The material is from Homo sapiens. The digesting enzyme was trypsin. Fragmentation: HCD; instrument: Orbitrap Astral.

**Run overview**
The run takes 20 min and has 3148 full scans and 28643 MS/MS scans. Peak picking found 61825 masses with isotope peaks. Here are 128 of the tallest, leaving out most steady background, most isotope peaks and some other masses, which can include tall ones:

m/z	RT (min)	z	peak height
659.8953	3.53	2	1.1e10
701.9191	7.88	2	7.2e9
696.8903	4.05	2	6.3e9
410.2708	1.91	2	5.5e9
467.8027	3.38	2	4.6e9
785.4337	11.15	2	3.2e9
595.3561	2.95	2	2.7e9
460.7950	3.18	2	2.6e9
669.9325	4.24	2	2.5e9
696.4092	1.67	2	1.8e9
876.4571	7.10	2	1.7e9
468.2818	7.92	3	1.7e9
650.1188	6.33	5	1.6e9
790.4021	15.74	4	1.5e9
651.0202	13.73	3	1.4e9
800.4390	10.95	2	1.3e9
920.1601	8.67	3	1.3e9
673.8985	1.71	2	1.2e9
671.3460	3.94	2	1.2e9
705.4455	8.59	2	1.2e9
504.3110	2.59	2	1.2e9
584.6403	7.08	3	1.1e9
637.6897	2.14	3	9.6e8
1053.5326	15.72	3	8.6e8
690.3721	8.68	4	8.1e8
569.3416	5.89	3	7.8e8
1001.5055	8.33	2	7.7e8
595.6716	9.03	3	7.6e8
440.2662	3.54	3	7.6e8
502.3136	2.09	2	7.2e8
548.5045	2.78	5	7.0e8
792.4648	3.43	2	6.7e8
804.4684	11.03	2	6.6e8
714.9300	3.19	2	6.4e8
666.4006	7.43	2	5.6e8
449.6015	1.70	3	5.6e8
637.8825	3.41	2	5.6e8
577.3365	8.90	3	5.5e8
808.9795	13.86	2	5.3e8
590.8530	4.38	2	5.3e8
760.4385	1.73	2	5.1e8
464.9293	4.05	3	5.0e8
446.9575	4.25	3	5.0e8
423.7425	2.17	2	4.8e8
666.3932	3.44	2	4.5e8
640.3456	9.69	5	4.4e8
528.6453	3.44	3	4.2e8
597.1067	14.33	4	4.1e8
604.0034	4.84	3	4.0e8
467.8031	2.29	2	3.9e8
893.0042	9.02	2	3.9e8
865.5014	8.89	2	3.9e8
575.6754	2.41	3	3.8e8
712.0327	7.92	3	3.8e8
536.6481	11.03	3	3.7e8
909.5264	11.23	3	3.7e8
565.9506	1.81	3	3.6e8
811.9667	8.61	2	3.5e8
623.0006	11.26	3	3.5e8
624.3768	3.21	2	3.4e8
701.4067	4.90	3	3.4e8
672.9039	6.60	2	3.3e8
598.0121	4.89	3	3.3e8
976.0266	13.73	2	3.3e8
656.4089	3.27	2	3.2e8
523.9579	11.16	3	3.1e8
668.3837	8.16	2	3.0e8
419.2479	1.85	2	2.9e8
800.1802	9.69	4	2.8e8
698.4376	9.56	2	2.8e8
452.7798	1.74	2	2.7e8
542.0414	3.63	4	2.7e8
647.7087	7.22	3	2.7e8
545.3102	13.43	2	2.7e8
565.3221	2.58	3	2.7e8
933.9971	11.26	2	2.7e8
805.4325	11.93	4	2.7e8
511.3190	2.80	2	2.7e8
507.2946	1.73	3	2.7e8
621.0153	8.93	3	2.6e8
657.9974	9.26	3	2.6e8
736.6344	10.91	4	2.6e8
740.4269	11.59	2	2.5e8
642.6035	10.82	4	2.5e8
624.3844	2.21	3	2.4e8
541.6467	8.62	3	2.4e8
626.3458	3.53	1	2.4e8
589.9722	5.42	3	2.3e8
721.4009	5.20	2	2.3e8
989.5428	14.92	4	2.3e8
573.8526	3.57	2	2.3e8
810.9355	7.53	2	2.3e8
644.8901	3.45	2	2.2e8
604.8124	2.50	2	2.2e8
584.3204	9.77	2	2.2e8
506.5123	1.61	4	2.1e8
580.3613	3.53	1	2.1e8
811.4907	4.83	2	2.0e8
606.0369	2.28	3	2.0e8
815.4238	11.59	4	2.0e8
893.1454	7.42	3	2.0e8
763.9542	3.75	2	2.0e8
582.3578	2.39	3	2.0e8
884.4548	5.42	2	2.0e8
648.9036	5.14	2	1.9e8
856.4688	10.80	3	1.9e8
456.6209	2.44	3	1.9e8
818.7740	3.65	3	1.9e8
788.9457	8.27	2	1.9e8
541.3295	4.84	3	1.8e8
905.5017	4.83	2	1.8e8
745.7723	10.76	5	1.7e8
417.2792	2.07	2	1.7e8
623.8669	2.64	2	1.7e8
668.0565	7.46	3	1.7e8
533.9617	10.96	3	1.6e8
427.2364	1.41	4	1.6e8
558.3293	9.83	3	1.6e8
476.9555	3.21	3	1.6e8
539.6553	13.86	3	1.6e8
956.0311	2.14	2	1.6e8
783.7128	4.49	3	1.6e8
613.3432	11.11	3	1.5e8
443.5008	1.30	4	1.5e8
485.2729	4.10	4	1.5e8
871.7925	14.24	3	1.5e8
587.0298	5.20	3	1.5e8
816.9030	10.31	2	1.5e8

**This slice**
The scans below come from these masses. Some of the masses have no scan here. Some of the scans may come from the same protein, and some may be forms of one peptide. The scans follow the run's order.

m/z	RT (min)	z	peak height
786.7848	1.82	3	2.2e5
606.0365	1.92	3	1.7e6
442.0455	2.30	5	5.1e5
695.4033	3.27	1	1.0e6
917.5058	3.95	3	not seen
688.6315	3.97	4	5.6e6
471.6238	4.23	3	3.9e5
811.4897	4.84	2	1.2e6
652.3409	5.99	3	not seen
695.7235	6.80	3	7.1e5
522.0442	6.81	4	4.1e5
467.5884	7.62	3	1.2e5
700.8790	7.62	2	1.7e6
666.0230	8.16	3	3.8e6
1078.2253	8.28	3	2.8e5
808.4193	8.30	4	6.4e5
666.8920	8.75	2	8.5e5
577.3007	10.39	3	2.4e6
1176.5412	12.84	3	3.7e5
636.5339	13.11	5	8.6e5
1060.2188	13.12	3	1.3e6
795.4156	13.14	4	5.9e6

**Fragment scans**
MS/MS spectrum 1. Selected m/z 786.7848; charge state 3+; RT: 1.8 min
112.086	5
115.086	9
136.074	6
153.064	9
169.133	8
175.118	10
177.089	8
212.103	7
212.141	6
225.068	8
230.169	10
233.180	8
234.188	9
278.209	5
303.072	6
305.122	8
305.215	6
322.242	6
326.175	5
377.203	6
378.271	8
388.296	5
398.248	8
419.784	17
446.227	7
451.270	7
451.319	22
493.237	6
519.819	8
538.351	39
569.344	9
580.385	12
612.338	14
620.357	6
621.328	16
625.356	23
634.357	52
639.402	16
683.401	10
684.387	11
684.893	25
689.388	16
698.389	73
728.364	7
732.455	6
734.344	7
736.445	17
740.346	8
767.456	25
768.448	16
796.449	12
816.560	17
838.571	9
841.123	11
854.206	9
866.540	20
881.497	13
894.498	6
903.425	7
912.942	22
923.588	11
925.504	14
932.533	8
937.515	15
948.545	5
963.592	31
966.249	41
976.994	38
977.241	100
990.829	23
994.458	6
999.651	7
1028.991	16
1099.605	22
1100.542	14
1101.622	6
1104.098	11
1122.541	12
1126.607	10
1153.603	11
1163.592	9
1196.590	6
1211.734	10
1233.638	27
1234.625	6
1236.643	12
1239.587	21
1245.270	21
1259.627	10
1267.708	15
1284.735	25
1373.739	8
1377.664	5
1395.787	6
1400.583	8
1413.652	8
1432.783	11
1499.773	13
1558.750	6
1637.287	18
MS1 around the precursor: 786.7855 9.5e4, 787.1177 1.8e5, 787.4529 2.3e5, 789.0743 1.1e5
Ranked matches:
  [TMTpro]-K[TMTpro]EGNTEQPVQTSK[TMTpro] (firm)
Source protein: REST corepressor 3 (RCOR3, Q9P2K3)
Peak identities: 305.215 is whole tag, 451.319 is y1, 538.351 is y2, 625.356 is b6-H2O^2, 634.357 is b6^2, 639.402 is y3, 689.388 is b7-H2O^2, 698.389 is b7^2, 767.456 is y4, 796.449 is b9^2, 838.571 is a2, 866.540 is y5, 923.588 is b3, 963.592 is y6, 1267.708 is b6, 1395.787 is b7

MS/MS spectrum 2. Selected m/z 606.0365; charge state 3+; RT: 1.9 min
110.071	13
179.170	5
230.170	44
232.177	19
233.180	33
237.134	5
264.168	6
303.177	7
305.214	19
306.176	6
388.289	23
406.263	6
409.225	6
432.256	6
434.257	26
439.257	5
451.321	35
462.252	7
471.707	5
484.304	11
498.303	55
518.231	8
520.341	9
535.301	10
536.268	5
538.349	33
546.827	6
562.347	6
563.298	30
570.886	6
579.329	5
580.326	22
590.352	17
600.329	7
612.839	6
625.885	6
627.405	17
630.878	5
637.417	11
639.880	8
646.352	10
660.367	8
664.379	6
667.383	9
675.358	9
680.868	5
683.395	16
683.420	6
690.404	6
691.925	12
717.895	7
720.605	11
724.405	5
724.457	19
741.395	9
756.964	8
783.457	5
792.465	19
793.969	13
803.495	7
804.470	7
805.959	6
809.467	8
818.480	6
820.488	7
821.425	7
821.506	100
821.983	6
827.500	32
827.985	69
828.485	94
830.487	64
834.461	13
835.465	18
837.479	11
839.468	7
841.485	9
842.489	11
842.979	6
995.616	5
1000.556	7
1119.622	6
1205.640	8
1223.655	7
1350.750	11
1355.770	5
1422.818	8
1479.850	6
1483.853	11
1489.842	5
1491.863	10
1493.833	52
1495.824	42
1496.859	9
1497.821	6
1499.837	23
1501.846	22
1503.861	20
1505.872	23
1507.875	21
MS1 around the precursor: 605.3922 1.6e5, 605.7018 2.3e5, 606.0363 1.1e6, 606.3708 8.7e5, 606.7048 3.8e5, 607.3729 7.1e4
Ranked matches:
  [TMTpro]-EEK[TMTpro]PSVSK[TMTpro] (firm)
Source protein: Band 4.1-like protein 2 (EPB41L2, O43491)
Peak identities: 305.214 is whole tag, 406.263 is a1, 434.257 is b1, 451.321 is y1, 498.303 is b3^2, 520.341 is y2-H2O, 535.301 is a2, 538.349 is y2, 546.827 is b4^2, 563.298 is b2, 590.352 is b5^2, 627.405 is y6^2, 630.878 is b6-H2O^2, 637.417 is y3, 639.880 is b6^2, 683.395 is b7^2, 683.420 is y7-NH3^2, 691.925 is y7^2, 724.457 is y4, 803.495 is y5-H2O, 804.470 is y5-NH3, 821.506 is y5, 995.616 is b3

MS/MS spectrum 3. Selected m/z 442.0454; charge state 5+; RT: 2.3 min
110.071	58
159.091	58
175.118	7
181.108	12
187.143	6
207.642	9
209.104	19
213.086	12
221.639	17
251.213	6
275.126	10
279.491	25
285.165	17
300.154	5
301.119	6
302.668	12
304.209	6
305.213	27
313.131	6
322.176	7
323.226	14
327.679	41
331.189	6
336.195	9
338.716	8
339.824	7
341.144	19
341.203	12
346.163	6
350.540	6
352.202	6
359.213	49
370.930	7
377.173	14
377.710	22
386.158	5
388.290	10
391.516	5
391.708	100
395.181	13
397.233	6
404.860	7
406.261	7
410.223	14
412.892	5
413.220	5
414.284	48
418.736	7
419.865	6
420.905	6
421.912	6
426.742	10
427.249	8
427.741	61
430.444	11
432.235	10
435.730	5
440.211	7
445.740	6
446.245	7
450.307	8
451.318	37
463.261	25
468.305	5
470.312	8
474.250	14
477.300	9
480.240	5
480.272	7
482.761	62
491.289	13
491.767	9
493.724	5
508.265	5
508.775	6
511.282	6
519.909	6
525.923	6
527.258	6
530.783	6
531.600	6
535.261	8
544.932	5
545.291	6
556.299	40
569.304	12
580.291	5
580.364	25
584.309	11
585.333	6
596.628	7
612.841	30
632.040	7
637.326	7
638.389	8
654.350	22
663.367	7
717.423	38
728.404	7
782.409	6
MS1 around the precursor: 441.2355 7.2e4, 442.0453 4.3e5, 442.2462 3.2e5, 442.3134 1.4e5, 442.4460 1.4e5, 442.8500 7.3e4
Ranked matches:
  [TMTpro]-HPDQVTLWAHHEK[TMTpro] (firm)
Source protein: Phospholipase D2 (PLD2, O14939)
Peak identities: 110.071 is immonium H, 159.091 is immonium W, 181.108 is int. AH-CO, 209.104 is int. AH, 213.086 is int. PD, 221.639 is b1^2, 275.126 is int. HH, 305.213 is whole tag, 327.679 is b3^2, 341.144 is int. PDQ, 346.163 is int. AHH, 359.213 is y3^2, 391.708 is b4^2, 395.181 is int. WAH, 418.736 is y4-H2O^2, 427.741 is y4^2, 432.235 is b5-H2O^2, 440.211 is int. PDQV, 451.318 is y1, 463.261 is y5^2, 482.761 is b6-H2O^2, 491.767 is b6^2, 508.265 is int. LWAH, 556.299 is y6^2, 580.364 is y2, 612.841 is y7^2, 654.350 is b3, 663.367 is y8^2, 717.423 is y3, 782.409 is b4

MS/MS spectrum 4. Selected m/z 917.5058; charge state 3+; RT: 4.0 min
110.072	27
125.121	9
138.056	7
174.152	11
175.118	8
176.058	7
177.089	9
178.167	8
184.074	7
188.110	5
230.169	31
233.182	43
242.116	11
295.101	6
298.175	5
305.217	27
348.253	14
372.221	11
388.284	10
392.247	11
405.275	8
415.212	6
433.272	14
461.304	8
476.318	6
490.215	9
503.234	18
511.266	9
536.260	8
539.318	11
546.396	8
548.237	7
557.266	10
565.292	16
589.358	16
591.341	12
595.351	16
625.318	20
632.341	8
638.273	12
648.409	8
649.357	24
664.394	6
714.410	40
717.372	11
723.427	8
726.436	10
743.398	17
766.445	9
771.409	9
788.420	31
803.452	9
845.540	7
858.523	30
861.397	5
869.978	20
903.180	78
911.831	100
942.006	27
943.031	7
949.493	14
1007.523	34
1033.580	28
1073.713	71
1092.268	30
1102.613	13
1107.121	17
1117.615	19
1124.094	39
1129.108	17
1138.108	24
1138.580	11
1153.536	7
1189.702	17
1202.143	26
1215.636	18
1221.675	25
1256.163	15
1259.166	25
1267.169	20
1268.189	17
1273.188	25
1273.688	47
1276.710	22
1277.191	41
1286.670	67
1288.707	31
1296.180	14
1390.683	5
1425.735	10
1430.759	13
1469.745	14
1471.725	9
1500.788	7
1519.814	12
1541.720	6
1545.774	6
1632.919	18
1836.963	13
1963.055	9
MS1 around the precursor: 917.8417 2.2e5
Ranked matches:
  [TMTpro]-QASTLIDRPAPHFERTSSK[TMTpro] with an M+1 precursor (tentative)
Source protein: Band 4.1-like protein 2 (EPB41L2, O43491), if the peptide is right
Peak identities: 110.072 is immonium H, 405.275 is a1, 433.272 is b1, 476.318 is a2, 591.341 is b3, 595.351 is b8^2, 726.436 is y4, 869.978 is b13^2, 1033.580 is b7

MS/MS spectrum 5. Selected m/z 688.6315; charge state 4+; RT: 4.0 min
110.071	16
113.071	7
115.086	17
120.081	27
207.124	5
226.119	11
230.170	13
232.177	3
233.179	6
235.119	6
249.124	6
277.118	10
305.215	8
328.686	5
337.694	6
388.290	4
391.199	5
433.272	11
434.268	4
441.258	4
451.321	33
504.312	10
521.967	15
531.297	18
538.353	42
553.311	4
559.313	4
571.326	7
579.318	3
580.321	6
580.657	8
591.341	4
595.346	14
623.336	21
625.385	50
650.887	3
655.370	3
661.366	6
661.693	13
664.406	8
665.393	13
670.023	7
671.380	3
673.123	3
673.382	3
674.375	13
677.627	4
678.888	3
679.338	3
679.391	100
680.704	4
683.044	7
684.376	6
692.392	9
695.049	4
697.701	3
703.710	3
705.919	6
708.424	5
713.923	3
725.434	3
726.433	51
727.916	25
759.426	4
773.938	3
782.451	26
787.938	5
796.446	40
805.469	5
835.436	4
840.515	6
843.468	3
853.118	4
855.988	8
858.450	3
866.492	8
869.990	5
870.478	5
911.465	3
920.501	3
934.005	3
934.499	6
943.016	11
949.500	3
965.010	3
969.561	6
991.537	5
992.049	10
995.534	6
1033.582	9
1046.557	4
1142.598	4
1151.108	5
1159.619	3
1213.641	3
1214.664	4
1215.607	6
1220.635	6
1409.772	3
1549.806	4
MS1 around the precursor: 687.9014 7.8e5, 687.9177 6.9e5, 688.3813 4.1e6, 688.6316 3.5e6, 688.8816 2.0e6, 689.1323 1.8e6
Ranked matches:
  [TMTpro]-QASTLIDRPAPHFERTSSK[TMTpro] with an M+2 precursor (good)
Source protein: Band 4.1-like protein 2 (EPB41L2, O43491)
Peak identities: 110.071 is immonium H, 120.081 is immonium F, 207.124 is int. PH-CO, 235.119 is int. PH, 249.124 is int. FE-CO, 277.118 is int. FE, 305.215 is whole tag, 433.272 is b1, 451.321 is y1, 504.312 is b2, 531.297 is b12^3, 538.353 is y2, 580.321 is b13^3, 580.657 is b13^3 iso1, 591.341 is b3, 595.346 is b8^2, 623.336 is b14^3, 625.385 is y3, 674.375 is b4-H2O, 679.391 is b10^2, 692.392 is b4, 708.424 is y4-H2O, 726.433 is y4, 727.916 is b11^2, 787.938 is b12-NH3^2, 796.446 is b12^2, 805.469 is b5, 869.990 is b13^2, 934.499 is b14^2, 1033.582 is b7

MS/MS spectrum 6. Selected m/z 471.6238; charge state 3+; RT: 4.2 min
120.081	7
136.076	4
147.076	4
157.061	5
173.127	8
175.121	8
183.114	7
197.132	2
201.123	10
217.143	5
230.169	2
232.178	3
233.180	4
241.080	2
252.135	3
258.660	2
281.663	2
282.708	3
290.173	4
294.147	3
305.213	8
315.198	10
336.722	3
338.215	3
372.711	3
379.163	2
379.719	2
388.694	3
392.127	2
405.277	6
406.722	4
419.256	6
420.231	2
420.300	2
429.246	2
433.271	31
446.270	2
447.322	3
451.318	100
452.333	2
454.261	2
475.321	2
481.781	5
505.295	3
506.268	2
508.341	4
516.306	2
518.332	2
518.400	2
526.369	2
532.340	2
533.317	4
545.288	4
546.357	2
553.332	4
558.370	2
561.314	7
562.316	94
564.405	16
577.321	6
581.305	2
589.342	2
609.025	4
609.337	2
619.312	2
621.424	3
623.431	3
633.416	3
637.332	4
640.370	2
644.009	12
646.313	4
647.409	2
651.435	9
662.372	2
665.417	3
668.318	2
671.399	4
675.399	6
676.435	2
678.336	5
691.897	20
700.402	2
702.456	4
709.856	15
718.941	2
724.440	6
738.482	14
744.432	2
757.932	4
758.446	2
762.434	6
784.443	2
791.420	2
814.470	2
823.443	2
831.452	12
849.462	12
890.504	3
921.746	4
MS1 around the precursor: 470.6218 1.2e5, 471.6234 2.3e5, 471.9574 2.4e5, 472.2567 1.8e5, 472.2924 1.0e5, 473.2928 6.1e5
Ranked matches:
  [TMTpro]-QEISSLK[TMTpro] (tentative)
  [TMTpro]-QELSSLK[TMTpro] (tentative)
Mass alone cannot separate the I and L versions.
Source protein: Myosin phosphatase Rho-interacting protein (MPRIP, Q6WCQ1) (or a close relative)
Peak identities under the best match: 173.127 is int. IS-CO, 183.114 is int. IS-H2O, 201.123 is int. IS, 282.708 is y2^2, 305.213 is whole tag, 405.277 is a1, 433.271 is b1, 451.318 is y1, 545.288 is b2-NH3, 562.316 is b2, 564.405 is y2, 647.409 is a3, 651.435 is y3, 675.399 is b3, 762.434 is b4, 831.452 is b5-H2O, 849.462 is b5

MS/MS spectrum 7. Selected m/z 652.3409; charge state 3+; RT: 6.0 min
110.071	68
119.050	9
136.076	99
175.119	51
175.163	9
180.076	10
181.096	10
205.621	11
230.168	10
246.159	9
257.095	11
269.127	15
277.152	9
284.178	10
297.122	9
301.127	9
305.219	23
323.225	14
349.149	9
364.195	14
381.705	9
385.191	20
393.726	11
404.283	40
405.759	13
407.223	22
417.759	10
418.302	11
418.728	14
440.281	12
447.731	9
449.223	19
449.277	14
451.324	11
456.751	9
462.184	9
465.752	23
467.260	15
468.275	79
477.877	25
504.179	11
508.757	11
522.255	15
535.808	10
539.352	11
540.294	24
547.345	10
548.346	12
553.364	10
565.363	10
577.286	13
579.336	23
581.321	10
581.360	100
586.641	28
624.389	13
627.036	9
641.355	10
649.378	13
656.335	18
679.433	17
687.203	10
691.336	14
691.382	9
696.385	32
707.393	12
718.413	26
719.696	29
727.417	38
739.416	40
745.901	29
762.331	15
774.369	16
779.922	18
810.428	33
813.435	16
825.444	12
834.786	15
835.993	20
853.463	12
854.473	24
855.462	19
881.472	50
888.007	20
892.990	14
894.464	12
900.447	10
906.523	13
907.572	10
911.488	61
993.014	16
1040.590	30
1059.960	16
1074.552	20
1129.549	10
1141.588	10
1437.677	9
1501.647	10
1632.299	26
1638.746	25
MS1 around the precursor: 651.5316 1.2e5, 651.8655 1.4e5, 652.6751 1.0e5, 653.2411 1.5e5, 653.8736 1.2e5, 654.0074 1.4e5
Ranked matches:
  [TMTpro]-VYENAYGQFIGPHR (firm)
Source protein: Thioredoxin reductase 1, cytoplasmic (TXNRD1, Q16881)
Peak identities: 110.071 is immonium H, 136.076 is immonium Y, 175.119 is y1, 349.149 is int. NAY, 404.283 is b1, 447.731 is y8-NH3^2, 449.223 is y4-NH3, 539.352 is a2, 579.336 is y5, 696.385 is b3, 810.428 is b4, 854.473 is y7, 881.472 is b5, 894.464 is y8-NH3, 911.488 is y8, 1074.552 is y9

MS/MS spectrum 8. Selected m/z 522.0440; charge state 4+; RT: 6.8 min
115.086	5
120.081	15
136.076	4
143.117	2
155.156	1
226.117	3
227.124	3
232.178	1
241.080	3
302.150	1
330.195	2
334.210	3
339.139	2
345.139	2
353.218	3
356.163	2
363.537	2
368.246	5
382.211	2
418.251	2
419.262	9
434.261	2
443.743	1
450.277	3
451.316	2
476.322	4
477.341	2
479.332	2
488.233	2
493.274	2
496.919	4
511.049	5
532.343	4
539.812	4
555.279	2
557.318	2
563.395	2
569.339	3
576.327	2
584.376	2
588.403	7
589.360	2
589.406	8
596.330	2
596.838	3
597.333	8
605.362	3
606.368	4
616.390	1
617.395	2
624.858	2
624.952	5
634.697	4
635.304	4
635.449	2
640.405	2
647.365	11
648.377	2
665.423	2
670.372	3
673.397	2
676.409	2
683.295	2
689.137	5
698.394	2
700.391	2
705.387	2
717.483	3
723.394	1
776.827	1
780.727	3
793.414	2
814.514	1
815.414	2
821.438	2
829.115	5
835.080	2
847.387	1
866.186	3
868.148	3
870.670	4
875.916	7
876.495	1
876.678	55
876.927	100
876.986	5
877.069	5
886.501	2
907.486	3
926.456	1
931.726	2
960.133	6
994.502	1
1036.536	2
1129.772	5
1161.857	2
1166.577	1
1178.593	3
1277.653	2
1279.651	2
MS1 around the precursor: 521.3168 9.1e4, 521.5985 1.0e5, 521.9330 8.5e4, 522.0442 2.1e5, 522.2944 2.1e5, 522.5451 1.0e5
Ranked matches:
  [TMTpro]-NIDVFNVEDQK[TMTpro]R (good)
Source protein: Golgi membrane protein 1 (GOLM1, Q8NBJ4)
Peak identities: 120.081 is immonium F, 368.246 is y3^2, 419.262 is b1, 532.343 is b2, 539.812 is y6^2, 596.838 is y7^2, 647.365 is b3, 670.372 is y8^2, 876.495 is b5-NH3

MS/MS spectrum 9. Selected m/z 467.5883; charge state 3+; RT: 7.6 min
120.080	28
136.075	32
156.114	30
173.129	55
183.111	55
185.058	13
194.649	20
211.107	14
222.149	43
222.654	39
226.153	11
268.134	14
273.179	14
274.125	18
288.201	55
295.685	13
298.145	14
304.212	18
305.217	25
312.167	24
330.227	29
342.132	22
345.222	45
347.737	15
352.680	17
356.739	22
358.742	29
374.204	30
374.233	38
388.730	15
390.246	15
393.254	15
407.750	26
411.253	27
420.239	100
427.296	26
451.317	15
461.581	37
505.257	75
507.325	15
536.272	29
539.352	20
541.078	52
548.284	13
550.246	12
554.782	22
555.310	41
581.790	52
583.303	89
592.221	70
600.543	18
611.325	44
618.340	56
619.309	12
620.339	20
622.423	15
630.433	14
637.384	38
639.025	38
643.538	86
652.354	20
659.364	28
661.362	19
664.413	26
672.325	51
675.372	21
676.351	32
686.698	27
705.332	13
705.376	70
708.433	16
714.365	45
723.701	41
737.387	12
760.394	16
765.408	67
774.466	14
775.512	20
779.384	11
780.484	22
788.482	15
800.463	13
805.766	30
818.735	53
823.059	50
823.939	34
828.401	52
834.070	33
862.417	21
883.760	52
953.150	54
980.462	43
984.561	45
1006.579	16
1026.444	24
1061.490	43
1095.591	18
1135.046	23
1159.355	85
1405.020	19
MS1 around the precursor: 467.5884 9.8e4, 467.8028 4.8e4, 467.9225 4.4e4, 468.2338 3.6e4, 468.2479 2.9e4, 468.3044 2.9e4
Ranked matches:
  [TMTpro]-DYISIC[Carbamidomethyl]GLR (firm)
Source protein: Phospholipase D2 (PLD2, O14939)
Peak identities: 136.075 is immonium Y, 288.201 is y2, 345.222 is y3, 420.239 is b1, 461.581 is precursor-H2O^3, 505.257 is y4, 555.310 is a2, 583.303 is b2, 618.340 is y5, 705.376 is y6, 765.408 is b4-H2O

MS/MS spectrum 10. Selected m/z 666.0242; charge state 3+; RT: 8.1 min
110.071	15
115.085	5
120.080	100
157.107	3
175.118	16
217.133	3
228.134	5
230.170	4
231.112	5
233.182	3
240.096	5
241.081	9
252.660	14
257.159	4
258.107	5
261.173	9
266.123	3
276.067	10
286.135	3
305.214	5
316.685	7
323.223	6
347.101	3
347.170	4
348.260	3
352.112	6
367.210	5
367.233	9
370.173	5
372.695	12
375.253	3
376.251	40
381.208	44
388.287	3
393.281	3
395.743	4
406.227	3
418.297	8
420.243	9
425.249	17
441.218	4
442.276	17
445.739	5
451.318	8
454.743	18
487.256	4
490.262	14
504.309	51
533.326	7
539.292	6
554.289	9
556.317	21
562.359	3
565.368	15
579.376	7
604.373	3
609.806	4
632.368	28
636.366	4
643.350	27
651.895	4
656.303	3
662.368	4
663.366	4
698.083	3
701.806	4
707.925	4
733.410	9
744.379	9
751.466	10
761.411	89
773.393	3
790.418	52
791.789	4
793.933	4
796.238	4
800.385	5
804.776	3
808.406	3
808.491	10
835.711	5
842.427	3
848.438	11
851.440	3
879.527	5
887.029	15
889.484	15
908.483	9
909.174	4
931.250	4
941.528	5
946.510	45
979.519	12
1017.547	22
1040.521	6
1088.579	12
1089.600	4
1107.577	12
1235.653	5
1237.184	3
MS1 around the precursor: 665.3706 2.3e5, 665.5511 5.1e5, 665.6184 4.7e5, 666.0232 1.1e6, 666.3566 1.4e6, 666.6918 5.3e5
Ranked matches:
  [TMTpro]-AQQEFAAGVFSNPAVR (firm)
Source protein: Secretory carrier-associated membrane protein 3 (SCAMP3, O14828)
Peak identities: 120.080 is immonium F, 157.107 is y1-H2O, 175.118 is y1, 228.134 is int. AGV, 240.096 is int. QE-H2O, 257.159 is y2-NH3, 258.107 is int. QE, 305.214 is whole tag, 347.170 is int. FAAG, 348.260 is a1, 370.173 is int. SNPA, 376.251 is b1, 425.249 is y4-NH3, 442.276 is y4, 504.309 is b2, 539.292 is y5-NH3, 556.317 is y5, 604.373 is a3, 632.368 is b3, 643.350 is y6, 733.410 is a4, 744.379 is b4-NH3, 761.411 is b4, 773.393 is y7-NH3, 790.418 is y7, 889.484 is y8, 908.483 is b5, 946.510 is y9, 979.519 is b6, 1017.547 is y10, 1088.579 is y11, 1107.577 is b8, 1235.653 is y12

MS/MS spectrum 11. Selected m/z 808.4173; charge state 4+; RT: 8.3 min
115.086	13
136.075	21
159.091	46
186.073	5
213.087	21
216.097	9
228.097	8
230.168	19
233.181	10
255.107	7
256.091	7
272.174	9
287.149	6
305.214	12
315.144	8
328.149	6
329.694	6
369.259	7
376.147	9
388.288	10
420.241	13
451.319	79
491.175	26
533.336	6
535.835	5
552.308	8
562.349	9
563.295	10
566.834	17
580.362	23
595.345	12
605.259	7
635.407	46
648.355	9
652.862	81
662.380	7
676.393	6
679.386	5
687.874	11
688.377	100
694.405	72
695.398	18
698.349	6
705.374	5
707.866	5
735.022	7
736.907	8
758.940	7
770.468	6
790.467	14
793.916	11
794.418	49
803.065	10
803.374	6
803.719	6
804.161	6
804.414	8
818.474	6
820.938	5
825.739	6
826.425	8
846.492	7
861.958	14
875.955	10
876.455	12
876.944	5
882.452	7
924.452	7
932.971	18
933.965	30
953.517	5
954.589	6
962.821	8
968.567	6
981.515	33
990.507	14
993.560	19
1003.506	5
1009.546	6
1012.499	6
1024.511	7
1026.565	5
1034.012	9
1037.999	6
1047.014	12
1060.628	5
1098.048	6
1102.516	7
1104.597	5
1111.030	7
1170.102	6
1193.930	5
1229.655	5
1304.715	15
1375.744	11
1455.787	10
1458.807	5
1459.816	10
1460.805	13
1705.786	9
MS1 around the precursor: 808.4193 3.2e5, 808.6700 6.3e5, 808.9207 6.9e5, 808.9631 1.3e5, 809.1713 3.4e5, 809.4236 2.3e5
Ranked matches:
  [TMTpro]-K[TMTpro]YTMGDAPDYDRSQ[Deamidated]WLNEK[TMTpro] (fair)
  [TMTpro]-K[TMTpro]YTMGDAPDYDRSQWLNEK[TMTpro] with an M+1 precursor (speculative)
The extra dalton could be deamidation or an isotope peak.
Source protein: Glutathione S-transferase Mu 2 (GSTM2, P28161) (or a close relative)
Peak identities under the best match: 136.075 is immonium Y, 159.091 is immonium W, 213.087 is int. PD, 305.214 is whole tag, 369.259 is b1^2, 376.147 is int. PDY, 451.319 is y1, 491.175 is int. PDYD, 562.349 is y2-H2O, 566.834 is b4^2, 580.362 is y2, 595.345 is b5^2, 652.862 is b6^2, 676.393 is y3-H2O, 679.386 is b7-H2O^2, 688.377 is b7^2, 694.405 is y3, 736.907 is b8^2, 790.467 is y4-NH3, 794.418 is b9^2, 804.161 is precursor-NH3^4, 804.414 is precursor-NH3^4 iso1, 875.955 is b10^2, 876.455 is b10^2 iso1, 924.452 is b11-H2O^2, 993.560 is y5, 1012.499 is y14-H2O^2, 1104.597 is y6-H2O, 1111.030 is b14-NH3^2, 1304.715 is b6, 1375.744 is b7, 1455.787 is b8-NH3

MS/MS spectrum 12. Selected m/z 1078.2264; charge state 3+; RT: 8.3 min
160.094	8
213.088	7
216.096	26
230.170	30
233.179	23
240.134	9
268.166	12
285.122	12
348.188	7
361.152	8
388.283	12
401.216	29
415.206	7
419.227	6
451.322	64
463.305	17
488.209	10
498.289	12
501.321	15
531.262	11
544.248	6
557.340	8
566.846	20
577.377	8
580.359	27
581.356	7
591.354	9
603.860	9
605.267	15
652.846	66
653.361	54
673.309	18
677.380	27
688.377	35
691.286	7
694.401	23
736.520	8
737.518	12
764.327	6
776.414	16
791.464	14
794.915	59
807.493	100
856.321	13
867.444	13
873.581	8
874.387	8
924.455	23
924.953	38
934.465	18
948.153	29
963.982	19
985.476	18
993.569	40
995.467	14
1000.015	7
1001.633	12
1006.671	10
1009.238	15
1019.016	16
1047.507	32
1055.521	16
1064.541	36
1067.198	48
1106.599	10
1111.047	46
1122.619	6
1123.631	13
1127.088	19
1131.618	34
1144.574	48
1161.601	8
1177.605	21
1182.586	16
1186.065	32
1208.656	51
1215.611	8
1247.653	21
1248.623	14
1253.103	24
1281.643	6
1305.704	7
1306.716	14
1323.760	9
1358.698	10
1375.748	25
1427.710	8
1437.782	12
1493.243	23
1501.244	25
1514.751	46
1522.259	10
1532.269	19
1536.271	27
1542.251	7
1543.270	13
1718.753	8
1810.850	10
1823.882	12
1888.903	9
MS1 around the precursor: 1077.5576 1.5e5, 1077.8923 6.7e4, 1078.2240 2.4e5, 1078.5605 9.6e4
Ranked matches:
  [TMTpro]-K[TMTpro]YTMGDAPDYDRSQ[Deamidated]WLNEK[TMTpro] with an M+2 precursor (good)
Source protein: Glutathione S-transferase Mu 2 (GSTM2, P28161) (or a close relative)
Peak identities: 451.322 is y1, 488.209 is int. DRSQ[Deamidated], 501.321 is b3^2, 566.846 is b4^2, 580.359 is y2, 677.380 is y3-NH3, 688.377 is b7^2, 694.401 is y3, 737.518 is b1, 807.493 is y4, 867.444 is b10-NH3^2, 924.455 is b11-H2O^2, 924.953 is b11-NH3^2, 963.982 is y13^2, 993.569 is y5, 1001.633 is b3, 1111.047 is b14-NH3^2, 1122.619 is y6, 1123.631 is y6 iso1, 1375.748 is b7

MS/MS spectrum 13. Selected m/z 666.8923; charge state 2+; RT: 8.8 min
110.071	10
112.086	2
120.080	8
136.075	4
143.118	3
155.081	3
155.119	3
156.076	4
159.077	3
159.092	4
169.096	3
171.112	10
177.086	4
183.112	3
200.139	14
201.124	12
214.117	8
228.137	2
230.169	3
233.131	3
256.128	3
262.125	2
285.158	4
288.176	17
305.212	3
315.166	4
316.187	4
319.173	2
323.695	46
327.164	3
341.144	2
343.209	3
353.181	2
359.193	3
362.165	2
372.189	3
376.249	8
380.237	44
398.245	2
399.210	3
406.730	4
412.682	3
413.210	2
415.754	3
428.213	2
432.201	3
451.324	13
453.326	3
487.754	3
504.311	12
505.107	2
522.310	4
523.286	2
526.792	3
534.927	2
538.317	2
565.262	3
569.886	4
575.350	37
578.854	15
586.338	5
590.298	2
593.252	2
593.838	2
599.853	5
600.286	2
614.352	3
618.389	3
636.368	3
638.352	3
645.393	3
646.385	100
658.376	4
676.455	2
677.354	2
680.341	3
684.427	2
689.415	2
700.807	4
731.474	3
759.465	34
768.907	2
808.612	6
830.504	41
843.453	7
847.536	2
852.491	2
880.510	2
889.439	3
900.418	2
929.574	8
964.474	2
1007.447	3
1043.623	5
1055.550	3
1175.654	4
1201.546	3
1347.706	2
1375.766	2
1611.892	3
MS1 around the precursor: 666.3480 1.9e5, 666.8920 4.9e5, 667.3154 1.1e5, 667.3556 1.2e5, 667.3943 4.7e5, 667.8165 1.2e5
Ranked matches:
  [TMTpro]-AQAALAVNISA (firm)
Source protein: T-complex protein 1 subunit zeta (CCT6A, P40227)
Peak identities: 159.077 is y2-H2O, 177.086 is y2, 285.158 is int. AVN, 305.212 is whole tag, 315.166 is int. NIS, 376.249 is b1, 504.311 is b2, 575.350 is b3, 618.389 is a4, 646.385 is b4, 658.376 is precursor-NH3^2, 731.474 is a5, 759.465 is b5, 830.504 is b6, 929.574 is b7, 1043.623 is b8

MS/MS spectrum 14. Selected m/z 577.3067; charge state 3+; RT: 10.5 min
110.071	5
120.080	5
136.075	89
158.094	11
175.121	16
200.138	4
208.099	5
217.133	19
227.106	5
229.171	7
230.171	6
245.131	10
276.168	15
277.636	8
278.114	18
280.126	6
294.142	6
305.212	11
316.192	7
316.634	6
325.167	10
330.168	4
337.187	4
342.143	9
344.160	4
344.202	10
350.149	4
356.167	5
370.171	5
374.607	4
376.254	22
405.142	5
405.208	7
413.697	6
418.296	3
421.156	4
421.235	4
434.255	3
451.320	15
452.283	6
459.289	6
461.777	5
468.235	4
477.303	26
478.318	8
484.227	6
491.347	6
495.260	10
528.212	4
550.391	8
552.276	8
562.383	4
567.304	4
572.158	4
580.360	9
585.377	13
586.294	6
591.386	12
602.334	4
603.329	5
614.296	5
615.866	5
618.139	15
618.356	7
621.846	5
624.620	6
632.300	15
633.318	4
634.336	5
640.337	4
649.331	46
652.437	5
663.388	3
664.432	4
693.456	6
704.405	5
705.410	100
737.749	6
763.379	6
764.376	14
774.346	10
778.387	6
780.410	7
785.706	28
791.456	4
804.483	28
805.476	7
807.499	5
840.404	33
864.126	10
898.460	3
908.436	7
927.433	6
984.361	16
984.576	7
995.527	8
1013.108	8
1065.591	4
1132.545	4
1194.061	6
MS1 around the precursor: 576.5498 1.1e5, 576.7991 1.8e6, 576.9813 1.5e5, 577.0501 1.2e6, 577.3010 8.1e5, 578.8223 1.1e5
Ranked matches:
  [TMTpro]-ATLDVYNPFETR (firm)
Source protein: Secretory carrier-associated membrane protein 3 (SCAMP3, O14828)
Peak identities: 120.080 is immonium F, 136.075 is immonium Y, 158.094 is y1-NH3, 175.121 is y1, 217.133 is int. PF-CO, 245.131 is int. PF, 276.168 is y2, 278.114 is int. YN, 325.167 is y5^2, 330.168 is int. TLD, 376.254 is b1, 405.208 is y3, 459.289 is b2-H2O, 477.303 is b2, 552.276 is y4, 562.383 is a3, 632.300 is y5-NH3, 649.331 is y5, 705.410 is b4, 763.379 is y6, 804.483 is b5, 908.436 is y7-H2O

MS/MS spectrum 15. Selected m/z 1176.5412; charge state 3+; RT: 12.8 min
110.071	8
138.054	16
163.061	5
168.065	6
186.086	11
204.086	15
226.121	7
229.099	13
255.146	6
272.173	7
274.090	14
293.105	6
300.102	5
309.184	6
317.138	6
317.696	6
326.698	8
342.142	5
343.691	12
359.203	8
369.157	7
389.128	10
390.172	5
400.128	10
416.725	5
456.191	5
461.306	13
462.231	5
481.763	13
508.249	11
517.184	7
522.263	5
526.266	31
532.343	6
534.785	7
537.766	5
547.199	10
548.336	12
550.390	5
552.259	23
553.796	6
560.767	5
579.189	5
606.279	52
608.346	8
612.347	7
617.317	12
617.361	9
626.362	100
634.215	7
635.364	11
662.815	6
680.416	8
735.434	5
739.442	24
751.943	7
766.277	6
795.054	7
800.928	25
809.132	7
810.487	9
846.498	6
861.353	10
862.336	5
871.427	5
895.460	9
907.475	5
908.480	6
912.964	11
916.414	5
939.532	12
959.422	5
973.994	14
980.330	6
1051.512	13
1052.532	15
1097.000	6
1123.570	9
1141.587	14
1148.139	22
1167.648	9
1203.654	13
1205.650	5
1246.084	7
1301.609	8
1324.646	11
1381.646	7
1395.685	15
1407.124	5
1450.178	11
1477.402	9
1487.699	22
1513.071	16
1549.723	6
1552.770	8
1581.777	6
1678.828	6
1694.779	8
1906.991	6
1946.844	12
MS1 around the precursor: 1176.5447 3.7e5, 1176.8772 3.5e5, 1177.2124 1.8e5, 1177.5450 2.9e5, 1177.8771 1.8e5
Ranked matches:
  [TMTpro]-GVSSC[Carbamidomethyl]QQC[Carbamidomethyl]LAVSPMC[Carbamidomethyl]AWC[Carbamidomethyl]SDEALPLGSPR (firm)
Source protein: Integrin beta-3 (ITGB3, P05106)
Peak identities: 255.146 is y2-NH3, 272.173 is y2, 359.203 is y3, 461.306 is b2, 548.336 is b3, 608.346 is y6-H2O, 617.361 is b4-H2O, 626.362 is y6, 635.364 is b4, 739.442 is y7, 810.487 is y8, 916.414 is y16-H2O^2, 939.532 is y9, 1051.512 is b7, 1123.570 is y11-H2O, 1141.587 is y11, 1301.609 is y12, 1324.646 is b9, 1395.685 is b10, 1487.699 is y13, 1581.777 is b12, 1678.828 is b13, 1946.844 is y17

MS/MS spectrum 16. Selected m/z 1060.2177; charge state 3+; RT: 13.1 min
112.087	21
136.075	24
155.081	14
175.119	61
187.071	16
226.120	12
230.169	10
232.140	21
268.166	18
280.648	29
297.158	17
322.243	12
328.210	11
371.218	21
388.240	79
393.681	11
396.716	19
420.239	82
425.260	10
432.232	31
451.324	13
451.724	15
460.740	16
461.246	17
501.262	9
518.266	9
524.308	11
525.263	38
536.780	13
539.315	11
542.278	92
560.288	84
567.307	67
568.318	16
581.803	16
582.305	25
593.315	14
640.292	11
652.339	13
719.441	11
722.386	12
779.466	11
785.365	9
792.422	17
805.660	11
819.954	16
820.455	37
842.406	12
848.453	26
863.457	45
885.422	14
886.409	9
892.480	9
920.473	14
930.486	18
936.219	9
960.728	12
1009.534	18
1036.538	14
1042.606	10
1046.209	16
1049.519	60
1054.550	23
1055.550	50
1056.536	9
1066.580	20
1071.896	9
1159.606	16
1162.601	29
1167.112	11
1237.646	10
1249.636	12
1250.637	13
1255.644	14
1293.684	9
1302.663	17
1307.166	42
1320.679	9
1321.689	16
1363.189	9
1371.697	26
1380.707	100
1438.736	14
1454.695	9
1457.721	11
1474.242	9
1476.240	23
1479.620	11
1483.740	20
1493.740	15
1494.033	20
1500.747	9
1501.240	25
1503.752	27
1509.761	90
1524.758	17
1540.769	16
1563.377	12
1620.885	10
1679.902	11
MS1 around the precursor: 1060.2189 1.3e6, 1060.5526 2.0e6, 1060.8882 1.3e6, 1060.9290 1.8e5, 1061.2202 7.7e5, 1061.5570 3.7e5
Ranked matches:
  [TMTpro]-DFPGAAGEISAYGPGLVSIAVVQDGDGRR (firm)
Source protein: Band 4.1-like protein 2 (EPB41L2, O43491)
Peak identities: 112.087 is immonium R-NH3, 136.075 is immonium Y, 155.081 is int. PG, 175.119 is y1, 187.071 is int. GE, 268.166 is int. PGL, 280.648 is y5^2, 371.218 is y3-NH3, 388.240 is y3, 393.681 is y7-NH3^2, 420.239 is b1, 451.724 is y8^2, 501.262 is y9^2, 536.780 is y10^2, 539.315 is a2, 542.278 is y5-H2O, 560.288 is y5, 567.307 is b2, 593.315 is y11^2, 785.365 is y7-H2O, 792.422 is b5, 819.954 is y16^2, 848.453 is y17^2, 863.457 is b6, 885.422 is y8-NH3, 892.480 is a7, 920.473 is b7, 1049.519 is b8, 1054.550 is precursor-NH3^3, 1162.601 is b9, 1249.636 is b10, 1250.637 is b10 iso1, 1255.644 is y12-NH3, 1302.663 is b11-H2O, 1320.679 is b11, 1371.697 is y28-NH3^2, 1483.740 is b12, 1493.740 is b28-H2O^2, 1540.769 is b13, 1620.885 is y16-H2O

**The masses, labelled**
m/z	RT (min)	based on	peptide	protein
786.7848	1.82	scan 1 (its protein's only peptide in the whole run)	[TMTpro]-K[TMTpro]EGNTEQPVQTSK[TMTpro]	RCOR3 (rests on one peptide)
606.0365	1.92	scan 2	[TMTpro]-EEK[TMTpro]PSVSK[TMTpro]	EPB41L2
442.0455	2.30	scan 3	[TMTpro]-HPDQVTLWAHHEK[TMTpro]	PLD2
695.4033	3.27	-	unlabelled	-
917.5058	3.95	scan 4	[TMTpro]-QASTLIDRPAPHFERTSSK[TMTpro] with an M+1 precursor (only a guess)	EPB41L2, if the peptide is right
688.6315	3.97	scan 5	[TMTpro]-QASTLIDRPAPHFERTSSK[TMTpro] with an M+2 precursor	EPB41L2
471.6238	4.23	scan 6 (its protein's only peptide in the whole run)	[TMTpro]-QEISSLK[TMTpro] (I or L uncertain)	MPRIP (or a close relative) (rests on one peptide)
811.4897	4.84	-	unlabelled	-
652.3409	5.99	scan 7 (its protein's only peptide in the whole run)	[TMTpro]-VYENAYGQFIGPHR	TXNRD1 (rests on one peptide)
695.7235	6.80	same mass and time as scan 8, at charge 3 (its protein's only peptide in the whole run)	[TMTpro]-NIDVFNVEDQK[TMTpro]R	GOLM1 (rests on one peptide)
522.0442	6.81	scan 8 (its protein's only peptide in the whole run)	[TMTpro]-NIDVFNVEDQK[TMTpro]R	GOLM1 (rests on one peptide)
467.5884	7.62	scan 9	[TMTpro]-DYISIC[Carbamidomethyl]GLR	PLD2
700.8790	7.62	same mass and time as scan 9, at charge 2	[TMTpro]-DYISIC[Carbamidomethyl]GLR	PLD2
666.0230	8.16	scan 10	[TMTpro]-AQQEFAAGVFSNPAVR	SCAMP3
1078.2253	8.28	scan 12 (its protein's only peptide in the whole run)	[TMTpro]-K[TMTpro]YTMGDAPDYDRSQ[Deamidated]WLNEK[TMTpro] with an M+2 precursor	GSTM2 (or a close relative) (rests on one peptide)
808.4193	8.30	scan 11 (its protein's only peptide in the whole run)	[TMTpro]-K[TMTpro]YTMGDAPDYDRSQ[Deamidated]WLNEK[TMTpro] (uncertain)	GSTM2 (or a close relative) (rests on one peptide)
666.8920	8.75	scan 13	[TMTpro]-AQAALAVNISA	CCT6A
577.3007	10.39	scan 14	[TMTpro]-ATLDVYNPFETR	SCAMP3
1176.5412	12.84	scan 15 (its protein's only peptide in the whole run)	[TMTpro]-GVSSC[Carbamidomethyl]QQC[Carbamidomethyl]LAVSPMC[Carbamidomethyl]AWC[Carbamidomethyl]SDEALPLGSPR	ITGB3 (rests on one peptide)
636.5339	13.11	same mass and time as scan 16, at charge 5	[TMTpro]-DFPGAAGEISAYGPGLVSIAVVQDGDGRR	EPB41L2
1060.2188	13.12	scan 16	[TMTpro]-DFPGAAGEISAYGPGLVSIAVVQDGDGRR	EPB41L2
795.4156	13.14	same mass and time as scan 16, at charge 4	[TMTpro]-DFPGAAGEISAYGPGLVSIAVVQDGDGRR	EPB41L2

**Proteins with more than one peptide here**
- Scans 2, 5 and 16: 3 peptides of Band 4.1-like protein 2 (EPB41L2, O43491). These scans cover residues 145-152, 527-545 and 566-594 of its 1005 residues. Scan 4 may belong here too.
- Scans 3 and 9: 2 peptides of Phospholipase D2 (PLD2, O14939). These scans cover residues 432-444 and 731-739 of its 933 residues.
- Scans 10 and 14: 2 peptides of Secretory carrier-associated membrane protein 3 (SCAMP3, O14828). These scans cover residues 36-47 and 314-329 of its 347 residues.